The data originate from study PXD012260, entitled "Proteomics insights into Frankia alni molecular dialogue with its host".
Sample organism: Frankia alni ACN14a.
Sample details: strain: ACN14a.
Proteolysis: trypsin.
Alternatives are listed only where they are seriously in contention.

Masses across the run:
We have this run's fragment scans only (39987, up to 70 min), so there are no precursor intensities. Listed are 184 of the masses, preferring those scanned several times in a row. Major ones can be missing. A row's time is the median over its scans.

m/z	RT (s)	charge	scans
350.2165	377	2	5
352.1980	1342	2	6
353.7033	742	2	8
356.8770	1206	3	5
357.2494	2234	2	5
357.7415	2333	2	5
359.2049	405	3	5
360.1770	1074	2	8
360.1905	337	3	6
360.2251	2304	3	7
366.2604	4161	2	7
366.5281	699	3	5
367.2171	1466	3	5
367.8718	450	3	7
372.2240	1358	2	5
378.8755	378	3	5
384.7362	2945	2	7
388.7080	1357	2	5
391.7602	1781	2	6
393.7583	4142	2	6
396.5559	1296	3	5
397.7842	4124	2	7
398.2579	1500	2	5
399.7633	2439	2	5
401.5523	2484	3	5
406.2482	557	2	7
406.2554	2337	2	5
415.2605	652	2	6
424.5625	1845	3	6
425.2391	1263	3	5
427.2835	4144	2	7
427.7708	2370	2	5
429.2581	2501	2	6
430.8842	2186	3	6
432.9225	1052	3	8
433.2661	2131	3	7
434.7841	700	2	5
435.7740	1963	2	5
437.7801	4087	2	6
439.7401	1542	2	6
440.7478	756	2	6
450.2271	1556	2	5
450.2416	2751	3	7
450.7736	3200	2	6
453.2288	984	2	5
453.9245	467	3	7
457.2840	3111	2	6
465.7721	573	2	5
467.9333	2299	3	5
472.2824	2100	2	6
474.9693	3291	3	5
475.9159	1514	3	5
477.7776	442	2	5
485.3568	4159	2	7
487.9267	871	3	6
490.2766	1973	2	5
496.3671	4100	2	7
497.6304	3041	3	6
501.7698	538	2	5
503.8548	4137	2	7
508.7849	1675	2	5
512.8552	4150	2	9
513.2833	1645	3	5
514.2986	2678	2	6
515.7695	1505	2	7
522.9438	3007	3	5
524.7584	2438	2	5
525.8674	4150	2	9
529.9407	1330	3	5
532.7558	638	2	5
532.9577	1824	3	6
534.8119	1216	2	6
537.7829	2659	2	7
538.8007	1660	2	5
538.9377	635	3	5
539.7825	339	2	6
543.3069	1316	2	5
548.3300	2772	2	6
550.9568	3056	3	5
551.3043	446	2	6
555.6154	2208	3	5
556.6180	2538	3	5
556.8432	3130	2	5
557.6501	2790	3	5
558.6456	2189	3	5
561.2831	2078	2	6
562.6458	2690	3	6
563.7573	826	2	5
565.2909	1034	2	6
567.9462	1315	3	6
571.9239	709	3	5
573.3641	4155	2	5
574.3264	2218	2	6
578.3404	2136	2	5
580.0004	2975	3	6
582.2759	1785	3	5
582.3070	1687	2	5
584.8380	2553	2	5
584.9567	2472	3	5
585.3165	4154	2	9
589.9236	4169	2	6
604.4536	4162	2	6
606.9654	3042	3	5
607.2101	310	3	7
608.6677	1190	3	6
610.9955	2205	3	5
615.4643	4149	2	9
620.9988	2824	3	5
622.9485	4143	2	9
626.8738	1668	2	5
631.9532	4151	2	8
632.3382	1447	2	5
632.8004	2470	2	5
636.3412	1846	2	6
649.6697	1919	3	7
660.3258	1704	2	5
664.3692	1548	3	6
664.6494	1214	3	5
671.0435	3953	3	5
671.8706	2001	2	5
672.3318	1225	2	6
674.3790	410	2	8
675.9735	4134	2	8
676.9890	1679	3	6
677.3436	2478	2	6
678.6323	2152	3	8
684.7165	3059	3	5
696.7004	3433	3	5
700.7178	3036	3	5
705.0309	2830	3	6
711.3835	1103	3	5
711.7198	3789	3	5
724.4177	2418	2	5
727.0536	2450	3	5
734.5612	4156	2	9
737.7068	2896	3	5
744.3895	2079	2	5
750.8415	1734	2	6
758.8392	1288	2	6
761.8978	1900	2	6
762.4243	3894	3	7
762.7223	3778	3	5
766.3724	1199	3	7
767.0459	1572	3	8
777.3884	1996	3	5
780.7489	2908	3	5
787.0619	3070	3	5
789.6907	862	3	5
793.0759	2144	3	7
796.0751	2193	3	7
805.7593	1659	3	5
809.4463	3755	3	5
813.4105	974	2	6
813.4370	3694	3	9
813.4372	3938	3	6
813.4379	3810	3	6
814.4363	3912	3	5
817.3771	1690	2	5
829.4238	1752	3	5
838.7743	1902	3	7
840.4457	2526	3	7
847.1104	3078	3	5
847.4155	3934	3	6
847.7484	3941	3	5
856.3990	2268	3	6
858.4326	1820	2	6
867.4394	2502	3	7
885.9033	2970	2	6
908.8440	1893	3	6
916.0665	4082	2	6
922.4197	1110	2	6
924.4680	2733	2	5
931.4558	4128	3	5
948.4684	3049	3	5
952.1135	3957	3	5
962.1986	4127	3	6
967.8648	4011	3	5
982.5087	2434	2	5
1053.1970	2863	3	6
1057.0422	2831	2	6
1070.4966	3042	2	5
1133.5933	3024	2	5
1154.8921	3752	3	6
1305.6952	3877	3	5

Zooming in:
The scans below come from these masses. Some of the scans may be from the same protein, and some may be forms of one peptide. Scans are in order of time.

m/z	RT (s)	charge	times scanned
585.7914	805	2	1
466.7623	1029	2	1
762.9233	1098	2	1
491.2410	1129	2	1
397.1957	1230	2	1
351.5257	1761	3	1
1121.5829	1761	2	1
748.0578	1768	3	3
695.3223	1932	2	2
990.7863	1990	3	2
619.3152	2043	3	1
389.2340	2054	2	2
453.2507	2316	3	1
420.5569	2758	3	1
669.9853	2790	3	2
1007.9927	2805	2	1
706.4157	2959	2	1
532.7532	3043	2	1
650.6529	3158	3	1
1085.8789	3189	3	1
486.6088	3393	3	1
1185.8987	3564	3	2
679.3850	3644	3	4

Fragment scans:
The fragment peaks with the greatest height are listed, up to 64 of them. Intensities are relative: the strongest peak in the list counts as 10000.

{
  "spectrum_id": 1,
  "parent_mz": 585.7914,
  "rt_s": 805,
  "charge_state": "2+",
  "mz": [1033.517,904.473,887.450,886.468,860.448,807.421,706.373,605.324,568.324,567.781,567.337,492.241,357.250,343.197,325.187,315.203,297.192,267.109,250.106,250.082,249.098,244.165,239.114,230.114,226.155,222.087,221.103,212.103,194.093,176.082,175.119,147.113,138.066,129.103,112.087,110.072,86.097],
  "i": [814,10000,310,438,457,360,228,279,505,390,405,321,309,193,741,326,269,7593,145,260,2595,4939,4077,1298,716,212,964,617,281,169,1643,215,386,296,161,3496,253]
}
Suggested sequence: HEPTTLTTDR
Certainty: 99%
Other candidates: none in contention
Peaks accounted for:
m/z 86.10: imm. L/I
m/z 110.07: imm. H
m/z 112.09: imm. R-NH3
m/z 175.12: y1
m/z 239.11: a2
m/z 249.10: b2-H2O
m/z 267.11: b2
m/z 492.24: y4
m/z 605.32: y5
m/z 706.37: y6
m/z 807.42: y7
m/z 886.47: y8-H2O
m/z 887.45: y8-NH3
m/z 904.47: y8
m/z 1033.52: y9

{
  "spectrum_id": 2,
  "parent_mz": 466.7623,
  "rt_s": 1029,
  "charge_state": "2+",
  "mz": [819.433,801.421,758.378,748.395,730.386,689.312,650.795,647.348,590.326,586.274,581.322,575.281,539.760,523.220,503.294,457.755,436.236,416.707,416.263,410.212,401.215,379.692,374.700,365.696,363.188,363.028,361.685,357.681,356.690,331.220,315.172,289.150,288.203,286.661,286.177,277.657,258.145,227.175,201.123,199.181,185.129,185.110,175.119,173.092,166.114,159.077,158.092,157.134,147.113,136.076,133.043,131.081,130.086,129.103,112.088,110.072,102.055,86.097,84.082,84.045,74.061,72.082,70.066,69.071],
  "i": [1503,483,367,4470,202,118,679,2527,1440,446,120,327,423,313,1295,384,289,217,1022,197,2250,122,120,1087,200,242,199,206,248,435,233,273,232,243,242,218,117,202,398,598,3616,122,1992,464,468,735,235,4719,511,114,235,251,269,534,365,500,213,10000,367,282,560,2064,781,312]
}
Suggested sequence: IATGSSGALR
Certainty: 99%
Other candidates: none in contention
Peaks accounted for:
m/z 74.06: imm. T
m/z 86.10: imm. L/I
m/z 112.09: imm. R-NH3
m/z 131.08: int(TG-CO)
m/z 157.13: a2
m/z 158.09: y1-NH3
m/z 159.08: int(TG)
m/z 173.09: int(AT)
m/z 175.12: y1
m/z 185.13: b2
m/z 286.18: b3
m/z 286.66: y6-H2O^2
m/z 288.20: y2
m/z 315.17: y7-H2O^2
m/z 365.70: y8-H2O^2
m/z 374.70: y8^2
m/z 401.22: y9-H2O^2
m/z 416.26: y4
m/z 457.76: p-H2O^2
m/z 503.29: y5
m/z 590.33: y6
m/z 647.35: y7
m/z 730.39: y8-H2O
m/z 748.40: y8
m/z 801.42: y9-H2O
m/z 819.43: y9

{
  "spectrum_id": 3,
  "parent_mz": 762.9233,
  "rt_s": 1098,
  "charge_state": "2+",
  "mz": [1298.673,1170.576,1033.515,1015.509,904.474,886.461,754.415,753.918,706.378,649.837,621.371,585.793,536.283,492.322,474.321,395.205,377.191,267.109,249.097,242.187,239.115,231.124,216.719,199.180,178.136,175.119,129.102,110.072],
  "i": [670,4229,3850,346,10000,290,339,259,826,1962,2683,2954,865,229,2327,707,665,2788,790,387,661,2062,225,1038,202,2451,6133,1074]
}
Compared with scan 1, the neutral mass is about 354.26 Da heavier. Shared peaks include that scan's y1, y6, y8 and y9. Shifted by that mass: that scan's b2 to 621.37 (b5 here).
Suggested sequence: LLKHEPTTLTTDR
Certainty: 99%
Other candidates: none in contention
Peaks accounted for:
m/z 110.07: imm. H
m/z 175.12: y1
m/z 199.18: a2
m/z 239.12: int(HE-CO)
m/z 242.19: int(LK)
m/z 249.10: int(HE-H2O)
m/z 267.11: int(HE)
m/z 395.21: y7-H2O^2
m/z 474.32: b4-H2O
m/z 492.32: b4
m/z 585.79: y10^2
m/z 621.37: b5
m/z 649.84: y11^2
m/z 706.38: y6
m/z 753.92: p-H2O^2
m/z 754.42: p-NH3^2
m/z 886.46: y8-H2O
m/z 904.47: y8
m/z 1015.51: y9-H2O
m/z 1033.52: y9
m/z 1170.58: y10
m/z 1298.67: y11

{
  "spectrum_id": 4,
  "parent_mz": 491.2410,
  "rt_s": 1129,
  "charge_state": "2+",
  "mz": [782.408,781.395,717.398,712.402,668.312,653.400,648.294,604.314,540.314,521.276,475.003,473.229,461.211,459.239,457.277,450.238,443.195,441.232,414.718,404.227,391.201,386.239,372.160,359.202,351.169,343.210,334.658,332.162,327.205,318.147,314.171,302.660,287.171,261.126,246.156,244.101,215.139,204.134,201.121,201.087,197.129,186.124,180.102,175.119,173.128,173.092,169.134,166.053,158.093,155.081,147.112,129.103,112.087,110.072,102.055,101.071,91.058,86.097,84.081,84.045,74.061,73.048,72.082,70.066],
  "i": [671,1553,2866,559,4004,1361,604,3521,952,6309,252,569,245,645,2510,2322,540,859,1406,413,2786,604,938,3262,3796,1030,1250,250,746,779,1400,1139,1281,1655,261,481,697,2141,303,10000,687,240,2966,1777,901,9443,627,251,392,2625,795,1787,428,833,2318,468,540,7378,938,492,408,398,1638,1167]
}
Suggested sequence: AELM[Oxidation]AVM[Oxidation]GK
Certainty: 99%
Other candidates: none in contention
Peaks accounted for:
m/z 72.08: imm. V
m/z 84.05: imm. E-H2O
m/z 84.08: imm. K-NH3
m/z 86.10: imm. L/I
m/z 102.06: imm. E
m/z 129.10: y1-H2O
m/z 147.11: y1
m/z 173.09: a2
m/z 186.12: y2-H2O
m/z 201.09: b2
m/z 204.13: y2
m/z 261.13: int(LM[Oxidation])
m/z 287.17: y3-CH4SO
m/z 302.66: y6-CH4SO^2
m/z 314.17: b3
m/z 318.15: int(M[Oxidation]AV)
m/z 332.16: int(LM[Oxidation]A)
m/z 334.66: y6^2
m/z 351.17: y3
m/z 359.20: y7-CH4SO^2
m/z 386.24: y4-CH4SO
m/z 391.20: y7^2
m/z 443.20: b4-H2O
m/z 450.24: y4
m/z 457.28: y5-CH4SO
m/z 459.24: p-CH4SO^2
m/z 461.21: b4
m/z 521.28: y5
m/z 604.31: y6-CH4SO
m/z 668.31: y6
m/z 717.40: y7-CH4SO
m/z 781.40: y7

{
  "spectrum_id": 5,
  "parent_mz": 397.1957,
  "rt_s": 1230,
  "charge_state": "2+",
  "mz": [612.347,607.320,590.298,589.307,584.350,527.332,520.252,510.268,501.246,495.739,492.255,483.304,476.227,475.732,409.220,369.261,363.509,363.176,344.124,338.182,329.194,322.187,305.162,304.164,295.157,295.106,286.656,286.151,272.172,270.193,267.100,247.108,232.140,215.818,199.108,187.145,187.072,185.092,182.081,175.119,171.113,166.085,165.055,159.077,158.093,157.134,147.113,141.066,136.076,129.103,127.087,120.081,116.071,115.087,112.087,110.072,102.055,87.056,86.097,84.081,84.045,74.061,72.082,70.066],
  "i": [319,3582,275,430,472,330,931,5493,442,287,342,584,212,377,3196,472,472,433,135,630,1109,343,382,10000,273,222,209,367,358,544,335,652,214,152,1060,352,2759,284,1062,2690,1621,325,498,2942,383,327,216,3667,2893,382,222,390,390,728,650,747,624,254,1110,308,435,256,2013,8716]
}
Suggested sequence: ADPTSFR
Certainty: 99%
Other candidates: none in contention
Peaks accounted for:
m/z 70.07: imm. P
m/z 74.06: imm. T
m/z 112.09: imm. R-NH3
m/z 120.08: imm. F
m/z 158.09: y1-NH3
m/z 159.08: a2
m/z 171.11: int(PT-CO)
m/z 175.12: y1
m/z 187.07: b2
m/z 199.11: int(PT)
m/z 295.16: y5-H2O^2
m/z 304.16: y5^2
m/z 305.16: y2-NH3
m/z 322.19: y2
m/z 409.22: y3
m/z 492.26: y4-H2O
m/z 510.27: y4
m/z 589.31: y5-H2O
m/z 590.30: y5-NH3
m/z 607.32: y5

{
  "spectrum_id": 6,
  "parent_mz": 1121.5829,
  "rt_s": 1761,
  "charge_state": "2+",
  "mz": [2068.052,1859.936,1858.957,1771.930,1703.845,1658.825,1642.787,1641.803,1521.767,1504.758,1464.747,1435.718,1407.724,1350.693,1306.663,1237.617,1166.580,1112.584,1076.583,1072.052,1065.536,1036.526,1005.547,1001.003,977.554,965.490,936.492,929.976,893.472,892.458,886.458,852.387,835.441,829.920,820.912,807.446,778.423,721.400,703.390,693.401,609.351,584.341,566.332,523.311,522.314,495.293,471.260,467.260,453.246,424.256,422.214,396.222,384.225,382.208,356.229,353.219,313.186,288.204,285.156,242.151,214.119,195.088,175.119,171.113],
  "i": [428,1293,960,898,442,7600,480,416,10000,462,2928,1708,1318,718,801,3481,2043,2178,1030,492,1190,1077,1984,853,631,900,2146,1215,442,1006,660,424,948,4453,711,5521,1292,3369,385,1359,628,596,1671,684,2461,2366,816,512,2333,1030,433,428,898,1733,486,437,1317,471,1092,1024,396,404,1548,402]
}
Suggested sequence: VAAAASIHGGGIATEEPTSPHLR
Certainty: 99%
Other candidates: none in contention
Peaks accounted for:
m/z 171.11: b2
m/z 175.12: y1
m/z 195.09: int(HG)
m/z 214.12: int(AAA)
m/z 242.15: b3
m/z 285.16: int(AAAA)
m/z 288.20: y2
m/z 313.19: b4
m/z 356.23: a5
m/z 384.23: b5
m/z 453.25: b6-H2O
m/z 471.26: b6
m/z 522.31: y4
m/z 566.33: b7-H2O
m/z 584.34: b7
m/z 609.35: y5
m/z 693.40: a8
m/z 703.39: b8-H2O
m/z 721.40: b8
m/z 778.42: b9
m/z 807.45: y7
m/z 820.91: y16-H2O^2
m/z 829.92: y16^2
m/z 835.44: b10
m/z 886.46: y17^2
m/z 892.46: b11
m/z 929.98: y18^2
m/z 936.49: y8
m/z 965.49: y19^2
m/z 977.55: a12
m/z 1001.00: y20^2
m/z 1005.55: b12
m/z 1036.53: y21^2
m/z 1065.54: y9
m/z 1072.05: y22^2
m/z 1076.58: b13
m/z 1112.58: p-H2O^2
m/z 1166.58: y10
m/z 1237.62: y11
m/z 1306.66: b15
m/z 1350.69: y12
m/z 1407.72: y13
m/z 1435.72: b16
m/z 1464.75: y14
m/z 1504.76: y15-NH3
m/z 1521.77: y15
m/z 1641.80: y16-NH3
m/z 1658.83: y16
m/z 1771.93: y17
m/z 1858.96: y18
m/z 2068.05: b22

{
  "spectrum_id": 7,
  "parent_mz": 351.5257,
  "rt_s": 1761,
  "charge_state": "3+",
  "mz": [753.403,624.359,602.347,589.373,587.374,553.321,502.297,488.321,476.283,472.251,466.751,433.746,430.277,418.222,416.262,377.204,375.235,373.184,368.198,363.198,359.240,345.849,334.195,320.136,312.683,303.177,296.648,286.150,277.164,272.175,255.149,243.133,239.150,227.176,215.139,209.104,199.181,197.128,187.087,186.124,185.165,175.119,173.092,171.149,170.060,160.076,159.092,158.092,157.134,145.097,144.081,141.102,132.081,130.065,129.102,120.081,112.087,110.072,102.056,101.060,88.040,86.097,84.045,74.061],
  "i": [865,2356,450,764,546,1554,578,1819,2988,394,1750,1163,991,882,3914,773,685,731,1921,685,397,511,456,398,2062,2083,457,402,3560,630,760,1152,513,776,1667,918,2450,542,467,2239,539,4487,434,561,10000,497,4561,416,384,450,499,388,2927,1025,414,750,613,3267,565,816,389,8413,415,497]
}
Suggested sequence: WLEAHLQR
Certainty: 99%
Other candidates: none in contention
Peaks accounted for:
m/z 84.05: imm. E-H2O
m/z 86.10: imm. L/I
m/z 102.06: imm. E
m/z 110.07: imm. H
m/z 112.09: imm. R-NH3
m/z 158.09: y1-NH3
m/z 159.09: imm. W
m/z 175.12: y1
m/z 209.10: int(AH)
m/z 215.14: int(LE-CO)
m/z 243.13: int(LE)
m/z 272.18: a2
m/z 277.16: y4^2
m/z 286.15: y2-NH3
m/z 303.18: y2
m/z 312.68: y5^2
m/z 345.85: p-NH3^3
m/z 368.20: y6-H2O^2
m/z 377.20: y6^2
m/z 416.26: y3
m/z 433.75: y7^2
m/z 553.32: y4
m/z 624.36: y5
m/z 753.40: y6

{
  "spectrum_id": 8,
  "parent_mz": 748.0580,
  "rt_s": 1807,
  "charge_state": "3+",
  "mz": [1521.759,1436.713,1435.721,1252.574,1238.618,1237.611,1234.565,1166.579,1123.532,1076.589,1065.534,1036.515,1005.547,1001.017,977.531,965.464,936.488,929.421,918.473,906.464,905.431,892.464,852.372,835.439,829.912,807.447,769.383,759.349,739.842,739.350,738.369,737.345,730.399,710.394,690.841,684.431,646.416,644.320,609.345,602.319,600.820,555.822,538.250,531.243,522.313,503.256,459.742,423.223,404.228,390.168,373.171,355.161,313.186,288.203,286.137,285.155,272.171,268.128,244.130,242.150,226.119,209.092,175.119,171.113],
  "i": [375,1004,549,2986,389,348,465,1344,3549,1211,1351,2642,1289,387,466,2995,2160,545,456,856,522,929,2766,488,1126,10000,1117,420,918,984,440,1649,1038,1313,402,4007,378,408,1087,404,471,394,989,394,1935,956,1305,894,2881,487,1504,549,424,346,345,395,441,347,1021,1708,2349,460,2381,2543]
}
The same neutral mass as scan 6, in a different charge state. The peaks in common include scan 6's y8, y9, y10, y11, y15, y16^2, y20^2 and y21^2.
Suggested sequence: VAAAASIHGGGIATEEPTSPHLR
Certainty: 99%
Other candidates: none in contention
Peaks accounted for:
m/z 171.11: b2
m/z 175.12: y1
m/z 242.15: b3
m/z 268.13: int(PTS-H2O)
m/z 285.16: int(AAAA)
m/z 286.14: int(PTS)
m/z 288.20: y2
m/z 313.19: b4
m/z 404.23: y7^2
m/z 459.74: y8-H2O^2
m/z 522.31: y4
m/z 609.35: y5
m/z 710.39: y6
m/z 807.45: y7
m/z 829.91: y16^2
m/z 835.44: b10
m/z 892.46: b11
m/z 918.47: y8-H2O
m/z 936.49: y8
m/z 1001.02: y20^2
m/z 1005.55: b12
m/z 1036.52: y21^2
m/z 1065.53: y9
m/z 1076.59: b13
m/z 1166.58: y10
m/z 1237.61: y11
m/z 1238.62: y11+i
m/z 1435.72: b16
m/z 1521.76: y15

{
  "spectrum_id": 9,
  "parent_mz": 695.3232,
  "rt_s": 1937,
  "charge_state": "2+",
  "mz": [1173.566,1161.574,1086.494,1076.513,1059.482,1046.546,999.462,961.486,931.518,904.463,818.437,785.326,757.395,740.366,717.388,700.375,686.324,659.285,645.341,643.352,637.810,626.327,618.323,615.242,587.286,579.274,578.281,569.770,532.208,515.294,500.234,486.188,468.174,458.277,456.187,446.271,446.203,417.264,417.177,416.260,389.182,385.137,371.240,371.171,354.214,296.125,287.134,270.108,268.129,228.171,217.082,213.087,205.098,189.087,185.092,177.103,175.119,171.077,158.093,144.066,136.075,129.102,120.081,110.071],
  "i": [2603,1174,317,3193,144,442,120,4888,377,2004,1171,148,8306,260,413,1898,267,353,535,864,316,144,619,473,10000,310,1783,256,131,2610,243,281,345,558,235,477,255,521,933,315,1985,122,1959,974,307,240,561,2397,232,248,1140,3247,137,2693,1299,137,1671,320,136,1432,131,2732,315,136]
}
Suggested sequence: DTPDGFGGQGSPVR
Certainty: 99%
Other candidates: none in contention
Peaks accounted for:
m/z 120.08: imm. F
m/z 158.09: y1-NH3
m/z 175.12: y1
m/z 177.10: int(GF-CO)
m/z 185.09: int(SP)
m/z 189.09: a2
m/z 205.10: int(GF)
m/z 213.09: int(PD)
m/z 217.08: b2
m/z 270.11: int(PDG)
m/z 296.13: b3-H2O
m/z 354.21: y3-NH3
m/z 371.24: y3
m/z 417.18: int(PDGF)
m/z 458.28: y4
m/z 468.17: b5-H2O
m/z 486.19: b5
m/z 515.29: y5
m/z 578.28: y12-H2O^2
m/z 587.29: y12^2
m/z 615.24: b6-H2O
m/z 626.33: y6-NH3
m/z 637.81: y13^2
m/z 643.35: y6
m/z 686.32: p-H2O^2
m/z 700.38: y7
m/z 740.37: y8-NH3
m/z 757.40: y8
m/z 904.46: y9
m/z 961.49: y10
m/z 1059.48: y11-NH3
m/z 1076.51: y11
m/z 1173.57: y12

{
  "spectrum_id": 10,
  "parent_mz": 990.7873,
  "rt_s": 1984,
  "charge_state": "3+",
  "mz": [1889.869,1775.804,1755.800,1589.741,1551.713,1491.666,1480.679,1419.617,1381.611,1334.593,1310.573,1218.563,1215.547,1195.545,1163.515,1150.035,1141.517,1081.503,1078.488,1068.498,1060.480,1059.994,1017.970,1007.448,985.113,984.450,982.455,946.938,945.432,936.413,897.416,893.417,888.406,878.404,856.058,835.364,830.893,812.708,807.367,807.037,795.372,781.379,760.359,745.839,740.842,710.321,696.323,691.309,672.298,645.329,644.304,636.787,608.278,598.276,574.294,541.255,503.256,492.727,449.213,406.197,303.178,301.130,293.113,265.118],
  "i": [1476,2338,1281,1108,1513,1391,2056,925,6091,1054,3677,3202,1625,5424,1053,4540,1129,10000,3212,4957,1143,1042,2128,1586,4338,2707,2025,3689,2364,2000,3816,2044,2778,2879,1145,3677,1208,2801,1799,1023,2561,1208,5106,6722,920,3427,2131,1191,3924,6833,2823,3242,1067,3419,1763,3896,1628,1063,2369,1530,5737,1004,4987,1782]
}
Suggested sequence: YELEHYTAAHGFAVADNPSHDAAAEQR
Certainty: 99%
Other candidates: none in contention
Peaks accounted for:
m/z 265.12: a2
m/z 293.11: b2
m/z 301.13: int(HY)
m/z 303.18: y2
m/z 406.20: b3
m/z 449.21: y8^2
m/z 492.73: y9^2
m/z 503.26: y4
m/z 541.26: y10^2
m/z 574.29: y5
m/z 598.28: y11^2
m/z 608.28: b10^2
m/z 636.79: b11^2
m/z 644.30: a5
m/z 645.33: y6
m/z 672.30: b5
m/z 691.31: y13^2
m/z 710.32: b12^2
m/z 740.84: y14^2
m/z 745.84: b13^2
m/z 760.36: y7
m/z 795.37: b14^2
m/z 807.37: a6
m/z 830.89: b15^2
m/z 835.36: b6
m/z 878.40: y17^2
m/z 888.41: b16^2
m/z 893.42: y25^3
m/z 897.42: y8
m/z 936.41: b7
m/z 945.43: b17^2
m/z 946.94: y18^2
m/z 982.46: y19^2
m/z 984.45: y9
m/z 985.11: p-NH3^3
m/z 1007.45: b8
m/z 1017.97: y20^2
m/z 1059.99: y21-NH3^2
m/z 1060.48: b9-H2O
m/z 1068.50: y21^2
m/z 1078.49: b9
m/z 1081.50: y10
m/z 1141.52: y22-NH3^2
m/z 1150.04: y22^2
m/z 1163.52: b21^2
m/z 1195.55: y11
m/z 1215.55: b10
m/z 1218.56: y23^2
m/z 1310.57: y12
m/z 1334.59: b25^2
m/z 1381.61: y13
m/z 1480.68: y14
m/z 1551.71: y15
m/z 1589.74: b14
m/z 1755.80: y17
m/z 1775.80: b16

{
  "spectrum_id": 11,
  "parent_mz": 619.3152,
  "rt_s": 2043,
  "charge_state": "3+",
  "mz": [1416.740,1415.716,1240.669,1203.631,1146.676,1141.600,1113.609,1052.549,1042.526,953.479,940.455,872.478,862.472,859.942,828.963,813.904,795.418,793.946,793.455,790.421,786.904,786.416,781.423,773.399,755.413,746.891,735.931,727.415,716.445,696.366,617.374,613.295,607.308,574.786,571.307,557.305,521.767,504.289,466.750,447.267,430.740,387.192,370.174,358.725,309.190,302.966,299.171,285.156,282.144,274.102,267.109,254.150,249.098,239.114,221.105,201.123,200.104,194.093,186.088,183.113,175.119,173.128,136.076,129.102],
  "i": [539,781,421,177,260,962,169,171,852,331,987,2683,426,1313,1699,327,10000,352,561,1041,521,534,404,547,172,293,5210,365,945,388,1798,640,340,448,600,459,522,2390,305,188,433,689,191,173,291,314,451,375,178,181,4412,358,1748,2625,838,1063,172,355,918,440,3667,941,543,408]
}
Suggested sequence: HEPTTLTTDRFGIPDR
Certainty: 99%
Other candidates: none in contention
Peaks accounted for:
m/z 175.12: y1
m/z 239.11: a2
m/z 249.10: b2-H2O
m/z 267.11: b2
m/z 370.17: y3-NH3
m/z 430.74: y7^2
m/z 557.31: y5
m/z 696.37: y12^2
m/z 746.89: y13^2
m/z 786.42: y14-H2O^2
m/z 786.90: y14-NH3^2
m/z 795.42: y14^2
m/z 859.94: y15^2

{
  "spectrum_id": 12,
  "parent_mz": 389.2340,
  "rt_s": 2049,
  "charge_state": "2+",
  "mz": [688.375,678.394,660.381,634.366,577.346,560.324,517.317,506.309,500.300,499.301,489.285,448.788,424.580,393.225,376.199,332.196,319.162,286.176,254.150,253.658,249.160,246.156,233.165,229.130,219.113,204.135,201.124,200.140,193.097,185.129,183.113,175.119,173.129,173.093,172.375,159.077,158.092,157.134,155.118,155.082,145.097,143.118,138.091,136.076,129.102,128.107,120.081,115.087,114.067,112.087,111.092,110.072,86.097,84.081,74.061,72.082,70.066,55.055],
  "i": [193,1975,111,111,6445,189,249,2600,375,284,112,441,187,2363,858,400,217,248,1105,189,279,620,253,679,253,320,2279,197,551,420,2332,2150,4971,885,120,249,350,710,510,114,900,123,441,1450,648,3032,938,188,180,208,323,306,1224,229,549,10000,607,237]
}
Suggested sequence: VTALFAR
Certainty: 99%
Other candidates: none in contention
Peaks accounted for:
m/z 72.08: imm. V
m/z 74.06: imm. T
m/z 86.10: imm. L/I
m/z 112.09: imm. R-NH3
m/z 120.08: imm. F
m/z 145.10: int(TA-CO)
m/z 155.08: int(TA-H2O)
m/z 157.13: int(AL-CO)
m/z 158.09: y1-NH3
m/z 173.09: int(TA)
m/z 173.13: a2
m/z 175.12: y1
m/z 183.11: b2-H2O
m/z 185.13: int(AL)
m/z 201.12: b2
m/z 219.11: int(FA)
m/z 229.13: y2-NH3
m/z 246.16: y2
m/z 253.66: y4^2
m/z 254.15: b3-H2O
m/z 286.18: int(TAL)
m/z 332.20: int(ALF)
m/z 376.20: y3-NH3
m/z 393.23: y3
m/z 489.29: y4-NH3
m/z 506.31: y4
m/z 560.32: y5-NH3
m/z 577.35: y5
m/z 660.38: y6-H2O
m/z 678.39: y6

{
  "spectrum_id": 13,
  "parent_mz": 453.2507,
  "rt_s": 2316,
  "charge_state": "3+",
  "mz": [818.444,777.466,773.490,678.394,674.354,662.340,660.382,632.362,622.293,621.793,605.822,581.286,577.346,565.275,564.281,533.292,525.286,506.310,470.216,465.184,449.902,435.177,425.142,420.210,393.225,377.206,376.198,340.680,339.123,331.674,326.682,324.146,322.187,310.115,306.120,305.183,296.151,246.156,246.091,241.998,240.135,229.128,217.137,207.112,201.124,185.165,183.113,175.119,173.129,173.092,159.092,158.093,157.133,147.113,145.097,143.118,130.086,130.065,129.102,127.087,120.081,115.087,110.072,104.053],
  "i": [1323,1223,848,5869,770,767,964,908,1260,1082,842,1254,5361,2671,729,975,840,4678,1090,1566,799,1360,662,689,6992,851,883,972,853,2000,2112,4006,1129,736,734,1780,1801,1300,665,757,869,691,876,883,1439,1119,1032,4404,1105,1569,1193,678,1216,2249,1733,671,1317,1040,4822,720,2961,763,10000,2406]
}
Relative to scan 12, this peptide measures about 580.28 Da heavier. Recurring here: that scan's y1, y2, y3, y4, y5 and y6.
Suggested sequence: HWEKVTALFAR
Certainty: 99%
Other candidates: none in contention
Peaks accounted for:
m/z 110.07: imm. H
m/z 120.08: imm. F
m/z 145.10: int(TA-CO)
m/z 158.09: y1-NH3
m/z 159.09: imm. W
m/z 173.09: int(TA)
m/z 173.13: int(VT-CO)
m/z 175.12: y1
m/z 183.11: int(VT-H2O)
m/z 201.12: int(VT)
m/z 229.13: y2-NH3
m/z 246.16: y2
m/z 296.15: a2
m/z 324.15: b2
m/z 331.67: b5-H2O^2
m/z 340.68: b5^2
m/z 376.20: y3-NH3
m/z 393.23: y3
m/z 435.18: b3-H2O
m/z 506.31: y4
m/z 577.35: y5
m/z 581.29: b4
m/z 660.38: y6-H2O
m/z 662.34: b5-H2O
m/z 678.39: y6
m/z 777.47: y7
Likely also present: LDGDHWVLDGTK [z=3] - y1 147.11, y3 305.18, y4 420.21, y5 533.29, y6 632.36, y7 818.44

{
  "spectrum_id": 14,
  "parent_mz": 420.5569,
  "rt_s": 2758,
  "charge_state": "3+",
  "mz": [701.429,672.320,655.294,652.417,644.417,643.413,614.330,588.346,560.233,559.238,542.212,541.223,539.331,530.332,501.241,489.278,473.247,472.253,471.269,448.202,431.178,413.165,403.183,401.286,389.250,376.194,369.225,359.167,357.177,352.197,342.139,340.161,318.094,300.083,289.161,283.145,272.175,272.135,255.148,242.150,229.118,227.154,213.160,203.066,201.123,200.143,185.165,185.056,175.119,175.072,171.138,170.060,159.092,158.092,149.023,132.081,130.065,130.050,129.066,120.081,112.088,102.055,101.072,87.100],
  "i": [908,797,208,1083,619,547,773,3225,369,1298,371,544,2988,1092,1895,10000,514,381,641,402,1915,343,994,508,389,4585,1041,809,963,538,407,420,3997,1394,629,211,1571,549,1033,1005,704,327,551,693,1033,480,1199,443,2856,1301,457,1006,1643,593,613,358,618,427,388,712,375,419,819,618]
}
Suggested sequence: DSDLQIVISNR
Certainty: 99%
Other candidates: none in contention
Peaks accounted for:
m/z 101.07: imm. Q
m/z 112.09: imm. R-NH3
m/z 158.09: y1-NH3
m/z 175.07: a2
m/z 175.12: y1
m/z 185.06: b2-H2O
m/z 185.17: int(IV-CO)
m/z 201.12: int(IS)
m/z 203.07: b2
m/z 213.16: int(IV)
m/z 229.12: int(DL)
m/z 242.15: int(LQ)
m/z 272.14: y2-NH3
m/z 289.16: y2
m/z 300.08: b3-H2O
m/z 318.09: b3
m/z 357.18: int(DLQ)
m/z 359.17: y3-NH3
m/z 376.19: y3
m/z 403.18: a4
m/z 413.17: b4-H2O
m/z 431.18: b4
m/z 471.27: y4-H2O
m/z 472.25: y4-NH3
m/z 489.28: y4
m/z 541.22: b5-H2O
m/z 542.21: b5-NH3
m/z 559.24: b5
m/z 588.35: y5
m/z 655.29: b6-NH3
m/z 672.32: b6
m/z 701.43: y6
Likely also present: RTNELIELLR [z=3] - y3 401.29, b4 501.24, y4 530.33, b5 614.33, y5 643.41

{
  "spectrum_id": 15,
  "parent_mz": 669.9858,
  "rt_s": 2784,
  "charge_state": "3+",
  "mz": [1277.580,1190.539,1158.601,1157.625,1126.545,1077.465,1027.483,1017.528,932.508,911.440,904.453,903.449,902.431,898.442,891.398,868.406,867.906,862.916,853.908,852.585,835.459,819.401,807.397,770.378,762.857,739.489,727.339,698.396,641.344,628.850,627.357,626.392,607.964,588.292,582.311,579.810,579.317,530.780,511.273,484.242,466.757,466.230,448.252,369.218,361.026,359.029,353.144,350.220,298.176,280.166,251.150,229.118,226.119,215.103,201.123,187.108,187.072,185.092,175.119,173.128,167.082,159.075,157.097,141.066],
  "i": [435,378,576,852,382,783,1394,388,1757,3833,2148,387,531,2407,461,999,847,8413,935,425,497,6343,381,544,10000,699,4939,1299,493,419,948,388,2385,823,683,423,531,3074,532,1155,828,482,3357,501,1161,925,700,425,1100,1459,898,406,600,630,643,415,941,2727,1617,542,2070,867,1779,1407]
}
Suggested sequence: ADPSLADYDRPPFDVSSR
Certainty: 99%
Other candidates: none in contention
Peaks accounted for:
m/z 157.10: int(PS-CO)
m/z 159.08: a2
m/z 167.08: int(PS-H2O)
m/z 173.13: int(SL-CO)
m/z 175.12: y1
m/z 185.09: int(PS)
m/z 187.07: b2
m/z 187.11: int(VS)
m/z 201.12: int(SL)
m/z 280.17: int(PSL-H2O)
m/z 298.18: int(PSL)
m/z 353.14: b4-H2O
m/z 448.25: y4
m/z 466.23: b5-H2O
m/z 484.24: b5
m/z 530.78: y9^2
m/z 588.29: y10^2
m/z 607.96: y16^3
m/z 727.34: y12^2
m/z 762.86: y13^2
m/z 807.40: y7
m/z 819.40: y14^2
m/z 853.91: y15-H2O^2
m/z 862.92: y15^2
m/z 902.43: y16-H2O^2
m/z 904.45: y8
m/z 911.44: y16^2
Likely also present: VDVEGAEYGVFR [z=2] - b2 215.10, y5 641.34, y6 770.38, y8 898.44, y9 1027.48

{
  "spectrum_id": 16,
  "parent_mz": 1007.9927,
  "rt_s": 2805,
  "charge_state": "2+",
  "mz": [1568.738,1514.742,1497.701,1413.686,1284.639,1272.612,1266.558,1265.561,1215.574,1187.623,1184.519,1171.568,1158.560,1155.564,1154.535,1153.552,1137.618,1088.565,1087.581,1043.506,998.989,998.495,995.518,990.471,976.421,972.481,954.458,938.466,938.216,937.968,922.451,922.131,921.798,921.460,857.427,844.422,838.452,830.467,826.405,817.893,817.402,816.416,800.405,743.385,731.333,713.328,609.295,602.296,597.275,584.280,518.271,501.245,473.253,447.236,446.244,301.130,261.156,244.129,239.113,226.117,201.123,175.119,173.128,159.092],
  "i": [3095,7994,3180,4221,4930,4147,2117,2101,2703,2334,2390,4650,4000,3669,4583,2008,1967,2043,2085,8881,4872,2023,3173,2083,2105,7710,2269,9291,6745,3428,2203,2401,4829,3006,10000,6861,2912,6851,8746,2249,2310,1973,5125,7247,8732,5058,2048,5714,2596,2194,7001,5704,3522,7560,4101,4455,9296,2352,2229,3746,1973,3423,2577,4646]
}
Suggested sequence: SLYHTEIQWGGPGAAWNK
Certainty: 99%
Other candidates: none in contention
Peaks accounted for:
m/z 159.09: imm. W
m/z 173.13: a2
m/z 201.12: b2
m/z 226.12: int(PGA)
m/z 239.11: int(HT)
m/z 244.13: y2-NH3
m/z 261.16: y2
m/z 301.13: int(YH)
m/z 447.24: y3
m/z 473.25: a4
m/z 501.25: b4
m/z 518.27: y4
m/z 584.28: b5-H2O
m/z 597.28: int(PGAAWN)
m/z 602.30: b5
m/z 713.33: b6-H2O
m/z 731.33: b6
m/z 743.39: y7
m/z 800.41: y8
m/z 817.40: y15-H2O^2
m/z 817.89: y15-NH3^2
m/z 826.41: y15^2
m/z 844.42: b7
m/z 857.43: y9
m/z 954.46: b8-H2O
m/z 972.48: b8
m/z 998.99: p-H2O^2
m/z 1043.51: y10
m/z 1154.54: y11-NH3
m/z 1158.56: b9
m/z 1171.57: y11
m/z 1215.57: b10
m/z 1272.61: b11
m/z 1284.64: y12
m/z 1413.69: y13
m/z 1497.70: b14
m/z 1514.74: y14
m/z 1568.74: b15

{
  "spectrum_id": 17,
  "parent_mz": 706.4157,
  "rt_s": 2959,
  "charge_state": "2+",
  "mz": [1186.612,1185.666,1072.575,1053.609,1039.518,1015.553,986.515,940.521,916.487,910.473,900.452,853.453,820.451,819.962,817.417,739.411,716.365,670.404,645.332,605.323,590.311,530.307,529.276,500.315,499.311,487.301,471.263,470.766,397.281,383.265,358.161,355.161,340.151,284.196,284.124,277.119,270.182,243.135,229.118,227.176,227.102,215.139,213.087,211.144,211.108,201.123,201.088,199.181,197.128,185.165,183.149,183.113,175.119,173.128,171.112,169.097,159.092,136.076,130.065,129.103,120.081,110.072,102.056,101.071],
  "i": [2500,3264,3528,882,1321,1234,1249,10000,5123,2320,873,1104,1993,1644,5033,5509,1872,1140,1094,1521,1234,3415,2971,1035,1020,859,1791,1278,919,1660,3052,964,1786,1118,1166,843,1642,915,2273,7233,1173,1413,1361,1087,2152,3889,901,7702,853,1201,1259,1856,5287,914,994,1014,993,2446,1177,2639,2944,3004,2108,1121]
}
Suggested sequence: IILGVVTADAGQVR
Certainty: 99%
Other candidates: none in contention
Peaks accounted for:
m/z 101.07: imm. Q
m/z 175.12: y1
m/z 199.18: a2
m/z 227.18: b2
m/z 270.18: int(LGV)
m/z 284.20: int(ILG)
m/z 383.27: int(ILGV)
m/z 397.28: b4
m/z 530.31: y5
m/z 645.33: y6
m/z 716.37: y7
m/z 817.42: y8
m/z 916.49: y9
m/z 1015.55: y10
m/z 1072.58: y11
m/z 1185.67: y12
Likely also present: ILFEGNPLPAEGR [z=2] - y5 529.28, y7 739.41, y8 853.45, y9 910.47, y10 1039.52

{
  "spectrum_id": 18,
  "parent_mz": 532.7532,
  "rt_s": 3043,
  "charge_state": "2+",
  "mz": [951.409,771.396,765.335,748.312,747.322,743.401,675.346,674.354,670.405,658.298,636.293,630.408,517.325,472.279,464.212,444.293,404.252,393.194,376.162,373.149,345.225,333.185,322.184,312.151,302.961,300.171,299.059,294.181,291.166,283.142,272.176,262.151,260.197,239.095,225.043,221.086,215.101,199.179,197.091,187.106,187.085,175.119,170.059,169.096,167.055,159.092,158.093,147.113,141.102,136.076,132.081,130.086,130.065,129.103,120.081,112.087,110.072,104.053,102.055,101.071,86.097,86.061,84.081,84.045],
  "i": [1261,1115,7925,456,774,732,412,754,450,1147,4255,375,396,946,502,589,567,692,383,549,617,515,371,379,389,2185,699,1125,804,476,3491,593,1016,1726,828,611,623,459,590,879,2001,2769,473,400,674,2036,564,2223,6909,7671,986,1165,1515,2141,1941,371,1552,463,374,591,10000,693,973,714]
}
Suggested sequence: LWEGWMSR
Certainty: 99%
Other candidates: none in contention
Peaks accounted for:
m/z 84.05: imm. E-H2O
m/z 86.10: imm. L/I
m/z 102.06: imm. E
m/z 104.05: imm. M
m/z 112.09: imm. R-NH3
m/z 158.09: y1-NH3
m/z 159.09: imm. W
m/z 175.12: y1
m/z 262.15: y2
m/z 272.18: a2
m/z 300.17: b2
m/z 373.15: int(WEG)
m/z 376.16: y3-NH3
m/z 393.19: y3
m/z 636.29: y5
m/z 747.32: y6-H2O
m/z 748.31: y6-NH3
m/z 765.34: y6
m/z 951.41: y7

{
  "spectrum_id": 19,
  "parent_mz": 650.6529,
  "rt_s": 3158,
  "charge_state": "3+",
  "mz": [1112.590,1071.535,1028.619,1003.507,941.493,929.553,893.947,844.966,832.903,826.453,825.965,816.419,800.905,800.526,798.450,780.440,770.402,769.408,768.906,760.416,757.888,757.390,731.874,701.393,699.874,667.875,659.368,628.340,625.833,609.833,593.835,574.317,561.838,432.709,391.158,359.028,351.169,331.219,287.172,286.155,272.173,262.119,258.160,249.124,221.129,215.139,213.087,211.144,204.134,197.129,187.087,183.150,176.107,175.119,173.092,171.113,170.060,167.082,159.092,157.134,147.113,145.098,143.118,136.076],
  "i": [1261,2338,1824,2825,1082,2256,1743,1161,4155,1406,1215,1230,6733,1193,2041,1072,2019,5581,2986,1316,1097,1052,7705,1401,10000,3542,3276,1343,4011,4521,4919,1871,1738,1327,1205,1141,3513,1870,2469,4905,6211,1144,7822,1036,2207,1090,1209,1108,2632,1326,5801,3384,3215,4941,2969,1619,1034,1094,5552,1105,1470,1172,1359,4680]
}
Relative to scan 4, this peptide measures about 968.47 Da heavier. Recurring here: that scan's y1, y2 and y3.
Suggested sequence: VWSDPDLRAELM[Oxidation]AVM[Oxidation]GK
Certainty: 90%
Other candidates: none in contention
Peaks accounted for:
m/z 147.11: y1
m/z 159.09: imm. W
m/z 204.13: y2
m/z 258.16: a2
m/z 286.16: b2
m/z 287.17: y3-CH4SO
m/z 351.17: y3
m/z 593.84: y11-CH4SO^2
m/z 625.83: y11^2
m/z 699.87: y13-CH4SO^2
m/z 731.87: y13^2
m/z 800.91: y15-CH4SO^2
m/z 832.90: y15^2

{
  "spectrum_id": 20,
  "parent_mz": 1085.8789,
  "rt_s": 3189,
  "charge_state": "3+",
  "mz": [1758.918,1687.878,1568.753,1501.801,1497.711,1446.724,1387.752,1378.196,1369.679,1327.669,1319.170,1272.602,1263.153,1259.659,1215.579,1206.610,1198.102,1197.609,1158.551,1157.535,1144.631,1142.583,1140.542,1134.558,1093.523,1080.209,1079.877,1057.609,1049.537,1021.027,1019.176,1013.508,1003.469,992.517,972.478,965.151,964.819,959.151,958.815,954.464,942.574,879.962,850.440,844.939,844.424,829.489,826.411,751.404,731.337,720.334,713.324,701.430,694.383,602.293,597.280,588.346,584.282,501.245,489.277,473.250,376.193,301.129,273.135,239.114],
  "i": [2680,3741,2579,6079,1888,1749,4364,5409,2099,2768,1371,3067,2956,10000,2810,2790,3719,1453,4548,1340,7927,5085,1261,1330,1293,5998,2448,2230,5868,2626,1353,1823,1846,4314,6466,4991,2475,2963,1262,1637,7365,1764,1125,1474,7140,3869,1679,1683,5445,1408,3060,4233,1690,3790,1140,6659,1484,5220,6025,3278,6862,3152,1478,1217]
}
Relative to scan 16, this peptide measures about 1240.64 Da heavier. Recurring here: that scan's b6, b7, b8, b9, b10, b11, b14 and b15. Shifted by that mass, divided by the ion's charge: scan 16's y2 to 1501.80 (y13 here), y3 to 1687.88 (y14 here), y4 to 1758.92 (y15 here), y15^2 to 1446.72 (y26^2 here).
Suggested sequence: SLYHTEIQWGGPGAAWNKDSDLQIVISNR
Certainty: 99%
Other candidates: none in contention
Peaks accounted for:
m/z 239.11: int(HT)
m/z 273.14: int(YH-CO)
m/z 301.13: int(YH)
m/z 376.19: y3
m/z 473.25: a4
m/z 489.28: y4
m/z 501.25: b4
m/z 584.28: b5-H2O
m/z 588.35: y5
m/z 597.28: int(PGAAWN)
m/z 602.29: b5
m/z 694.38: y12^2
m/z 701.43: y6
m/z 713.32: b6-H2O
m/z 731.34: b6
m/z 751.40: y13^2
m/z 826.41: b7-H2O
m/z 829.49: y7
m/z 844.42: b7
m/z 879.96: y15^2
m/z 942.57: y8
m/z 954.46: b8-H2O
m/z 964.82: y26^3
m/z 965.15: y26^3+i
m/z 972.48: b8
m/z 992.52: y18^2
m/z 1019.18: y27^3
m/z 1021.03: y19^2
m/z 1049.54: y20^2
m/z 1057.61: y9
m/z 1079.88: p-H2O^3
m/z 1080.21: p-NH3^3
m/z 1140.54: b9-H2O
m/z 1142.58: y21^2
m/z 1144.63: y10
m/z 1157.54: b21^2
m/z 1158.55: b9
m/z 1197.61: y22-H2O^2
m/z 1198.10: y22-NH3^2
m/z 1206.61: y22^2
m/z 1215.58: b10
m/z 1259.66: y11
m/z 1263.15: y23^2
m/z 1272.60: b11
m/z 1319.17: y24-NH3^2
m/z 1327.67: y24^2
m/z 1378.20: y25^2
m/z 1387.75: y12
m/z 1446.72: y26^2
m/z 1497.71: b14
m/z 1501.80: y13
m/z 1568.75: b15
m/z 1687.88: y14
m/z 1758.92: y15

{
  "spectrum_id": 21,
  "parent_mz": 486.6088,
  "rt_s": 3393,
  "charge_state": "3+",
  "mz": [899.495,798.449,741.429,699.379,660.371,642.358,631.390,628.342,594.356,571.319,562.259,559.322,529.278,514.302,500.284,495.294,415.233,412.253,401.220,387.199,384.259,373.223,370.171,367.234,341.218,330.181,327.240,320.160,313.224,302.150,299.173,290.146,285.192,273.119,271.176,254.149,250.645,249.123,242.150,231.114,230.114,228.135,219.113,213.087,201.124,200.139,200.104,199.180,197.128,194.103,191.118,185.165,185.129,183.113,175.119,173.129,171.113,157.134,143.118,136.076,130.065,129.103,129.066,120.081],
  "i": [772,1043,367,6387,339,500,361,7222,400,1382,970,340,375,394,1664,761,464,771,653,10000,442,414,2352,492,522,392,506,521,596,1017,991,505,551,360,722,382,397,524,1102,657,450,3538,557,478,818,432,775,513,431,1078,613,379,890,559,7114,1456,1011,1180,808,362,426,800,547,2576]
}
Suggested sequence: GGLLAFTVAGAIPDR
Certainty: 99%
Other candidates: none in contention
Peaks accounted for:
m/z 120.08: imm. F
m/z 129.07: int(AG)
m/z 143.12: int(GL-CO)
m/z 157.13: int(LA-CO)
m/z 171.11: int(GL)
m/z 173.13: int(TV-CO)
m/z 175.12: y1
m/z 183.11: int(TV-H2O)
m/z 185.13: int(LA)
m/z 191.12: int(AF-CO)
m/z 194.10: y3^2
m/z 200.10: int(AGA)
m/z 200.14: a3
m/z 201.12: int(TV)
m/z 213.09: int(PD)
m/z 219.11: int(AF)
m/z 228.14: b3
m/z 231.11: int(FT-H2O)
m/z 242.15: int(GAI)
m/z 249.12: int(FT)
m/z 250.65: y4^2
m/z 273.12: y2-NH3
m/z 290.15: y2
m/z 299.17: int(VAGA)
m/z 302.15: int(AFT-H2O)
m/z 313.22: a4
m/z 320.16: int(AFT)
m/z 341.22: b4
m/z 370.17: y3-NH3
m/z 384.26: a5
m/z 387.20: y3
m/z 412.25: b5
m/z 500.28: y4
m/z 559.32: b6
m/z 571.32: y5
m/z 628.34: y6
m/z 642.36: b7-H2O
m/z 660.37: b7
m/z 699.38: y7
m/z 741.43: b8-H2O
m/z 798.45: y8
m/z 899.50: y9

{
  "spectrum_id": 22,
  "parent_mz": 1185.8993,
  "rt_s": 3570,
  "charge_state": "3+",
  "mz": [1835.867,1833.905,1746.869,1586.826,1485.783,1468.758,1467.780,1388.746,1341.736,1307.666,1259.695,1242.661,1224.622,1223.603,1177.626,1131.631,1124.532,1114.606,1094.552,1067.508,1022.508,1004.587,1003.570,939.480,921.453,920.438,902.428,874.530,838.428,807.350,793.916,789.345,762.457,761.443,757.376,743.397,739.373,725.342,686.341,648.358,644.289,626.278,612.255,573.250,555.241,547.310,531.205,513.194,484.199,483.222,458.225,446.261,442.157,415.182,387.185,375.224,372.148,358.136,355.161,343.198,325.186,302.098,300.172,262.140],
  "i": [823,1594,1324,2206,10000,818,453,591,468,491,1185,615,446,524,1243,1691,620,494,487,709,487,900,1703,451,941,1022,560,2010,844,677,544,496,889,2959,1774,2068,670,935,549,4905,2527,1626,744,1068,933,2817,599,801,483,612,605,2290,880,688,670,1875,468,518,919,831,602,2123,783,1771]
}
Suggested sequence: ADDISAALYFGVAANDQSC[Carbamidomethyl]TPEQQELLTTALDK
Certainty: 99%
Other candidates: none in contention
Peaks accounted for:
m/z 262.14: y2
m/z 302.10: b3
m/z 343.20: int(ISAA)
m/z 355.16: int(PEQ)
m/z 358.14: int(NDQ)
m/z 375.22: y3
m/z 387.19: a4
m/z 415.18: b4
m/z 446.26: y4
m/z 483.22: int(PEQQ)
m/z 484.20: b5-H2O
m/z 547.31: y5
m/z 555.24: b6-H2O
m/z 573.25: b6
m/z 626.28: b7-H2O
m/z 644.29: b7
m/z 648.36: y6
m/z 739.37: b8-H2O
m/z 743.40: y13^2
m/z 757.38: b8
m/z 761.44: y7
m/z 793.92: y14^2
m/z 874.53: y8
m/z 902.43: b9-H2O
m/z 920.44: b9
m/z 1003.57: y9
m/z 1067.51: b10
m/z 1114.61: y10-NH3
m/z 1124.53: b11
m/z 1131.63: y10
m/z 1223.60: b12
m/z 1242.66: y11-NH3
m/z 1259.70: y11
m/z 1388.75: y12
m/z 1467.78: y13-H2O
m/z 1468.76: y13-NH3
m/z 1485.78: y13
m/z 1586.83: y14
m/z 1746.87: y15
m/z 1833.91: y16

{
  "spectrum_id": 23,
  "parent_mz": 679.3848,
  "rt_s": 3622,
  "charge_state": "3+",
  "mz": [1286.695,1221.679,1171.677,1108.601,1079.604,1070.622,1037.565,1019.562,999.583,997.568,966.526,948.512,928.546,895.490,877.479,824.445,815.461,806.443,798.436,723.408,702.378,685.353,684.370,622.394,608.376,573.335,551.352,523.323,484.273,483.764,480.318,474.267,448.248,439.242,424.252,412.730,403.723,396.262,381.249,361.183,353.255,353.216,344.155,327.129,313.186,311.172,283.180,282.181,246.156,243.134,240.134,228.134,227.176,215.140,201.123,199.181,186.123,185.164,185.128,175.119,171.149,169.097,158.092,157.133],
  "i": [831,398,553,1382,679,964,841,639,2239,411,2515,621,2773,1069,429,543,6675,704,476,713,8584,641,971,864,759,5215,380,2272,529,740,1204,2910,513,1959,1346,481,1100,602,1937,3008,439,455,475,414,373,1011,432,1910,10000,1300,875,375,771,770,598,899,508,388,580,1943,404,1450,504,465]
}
Suggested sequence: AAPALVVQDTAALLEVLDAR
Certainty: 99%
Other candidates: none in contention
Peaks accounted for:
m/z 157.13: int(AL-CO)
m/z 158.09: y1-NH3
m/z 169.10: int(AP)
m/z 175.12: y1
m/z 185.13: int(AL)
m/z 199.18: int(LL-CO)
m/z 215.14: int(LE-CO)
m/z 227.18: int(LL)
m/z 228.13: int(VQ)
m/z 240.13: b3
m/z 243.13: int(LE)
m/z 246.16: y2
m/z 282.18: int(PAL)
m/z 311.17: b4
m/z 344.16: y3-NH3
m/z 353.22: int(APAL)
m/z 361.18: y3
m/z 381.25: int(PALV)
m/z 396.26: a5
m/z 424.25: b5
m/z 474.27: y4
m/z 480.32: int(PALVV)
m/z 523.32: b6
m/z 573.34: y5
m/z 608.38: int(PALVVQ)
m/z 622.39: b7
m/z 684.37: y6-H2O
m/z 685.35: y6-NH3
m/z 702.38: y6
m/z 798.44: y7-NH3
m/z 815.46: y7
m/z 928.55: y8
m/z 948.51: b10-H2O
m/z 966.53: b10
m/z 999.58: y9
m/z 1037.57: b11
m/z 1070.62: y10
m/z 1108.60: b12
m/z 1171.68: y11
m/z 1221.68: b13
m/z 1286.70: y12

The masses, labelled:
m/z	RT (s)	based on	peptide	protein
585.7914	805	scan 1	HEPTTLTTDR	Tyrosinase (Monophenol monooxygenase) (Q0RT95)
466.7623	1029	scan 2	IATGSSGALR	Tyrosinase (Monophenol monooxygenase) (Q0RT95)
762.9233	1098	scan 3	LLKHEPTTLTTDR	Tyrosinase (Monophenol monooxygenase) (Q0RT95)
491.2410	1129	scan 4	AELM[Oxidation]AVM[Oxidation]GK	Carboxymethylenebutenolidase (Q0RST8)
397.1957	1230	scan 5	ADPTSFR	Tyrosinase (Monophenol monooxygenase) (Q0RT95)
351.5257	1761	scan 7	WLEAHLQR	Tyrosinase (Monophenol monooxygenase) (Q0RT95)
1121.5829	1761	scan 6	VAAAASIHGGGIATEEPTSPHLR	Carboxymethylenebutenolidase (Q0RST8)
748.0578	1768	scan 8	VAAAASIHGGGIATEEPTSPHLR	Carboxymethylenebutenolidase (Q0RST8)
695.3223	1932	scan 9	DTPDGFGGQGSPVR	Tyrosinase (Monophenol monooxygenase) (Q0RT95)
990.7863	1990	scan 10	YELEHYTAAHGFAVADNPSHDAAAEQR	Carboxymethylenebutenolidase (Q0RST8)
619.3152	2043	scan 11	HEPTTLTTDRFGIPDR	Tyrosinase (Monophenol monooxygenase) (Q0RT95)
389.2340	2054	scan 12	VTALFAR	Carboxymethylenebutenolidase (Q0RST8)
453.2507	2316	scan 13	HWEKVTALFAR	Carboxymethylenebutenolidase (Q0RST8)
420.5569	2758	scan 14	DSDLQIVISNR	OAA-family lectin sugar binding domain-containing protein (Q0RQW9)
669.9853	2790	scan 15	ADPSLADYDRPPFDVSSR	Tyrosinase (Monophenol monooxygenase) (Q0RT95)
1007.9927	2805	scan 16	SLYHTEIQWGGPGAAWNK	OAA-family lectin sugar binding domain-containing protein (Q0RQW9)
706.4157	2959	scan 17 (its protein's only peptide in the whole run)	IILGVVTADAGQVR	ABC transporter (Partial match) (Q0RJP6) (rests on one peptide)
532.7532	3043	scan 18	LWEGWMSR	Tyrosinase (Monophenol monooxygenase) (Q0RT95)
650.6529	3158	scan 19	VWSDPDLRAELM[Oxidation]AVM[Oxidation]GK	Carboxymethylenebutenolidase (Q0RST8)
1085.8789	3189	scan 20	SLYHTEIQWGGPGAAWNKDSDLQIVISNR	OAA-family lectin sugar binding domain-containing protein (Q0RQW9)
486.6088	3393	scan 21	GGLLAFTVAGAIPDR	Carboxymethylenebutenolidase (Q0RST8)
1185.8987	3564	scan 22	ADDISAALYFGVAANDQSC[Carbamidomethyl]TPEQQELLTTALDK	Carboxymethylenebutenolidase (Q0RST8)
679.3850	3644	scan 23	AAPALVVQDTAALLEVLDAR	Carboxymethylenebutenolidase (Q0RST8)

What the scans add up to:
- Scans 1, 2, 3, 5, 7, 9, 11, 15 and 18: 9 peptides of Tyrosinase (Monophenol monooxygenase) (FRAAL0531, Q0RT95). These scans cover residues 24-42, 92-99, 136-149, 158-164, 167-176, 212-229 and 276-283 of its 336 residues.
- Scans 4, 6, 8, 10, 12, 13, 19, 21, 22 and 23: 9 peptides of Carboxymethylenebutenolidase (FRAAL0697, Q0RST8). These scans cover residues 80-116, 132-202 and 207-244 of its 249 residues.
- Scans 14, 16 and 20: 3 peptides of OAA-family lectin sugar binding domain-containing protein (FRAAL1395, Q0RQW9). These scans cover residues 2-30 of its 86 residues.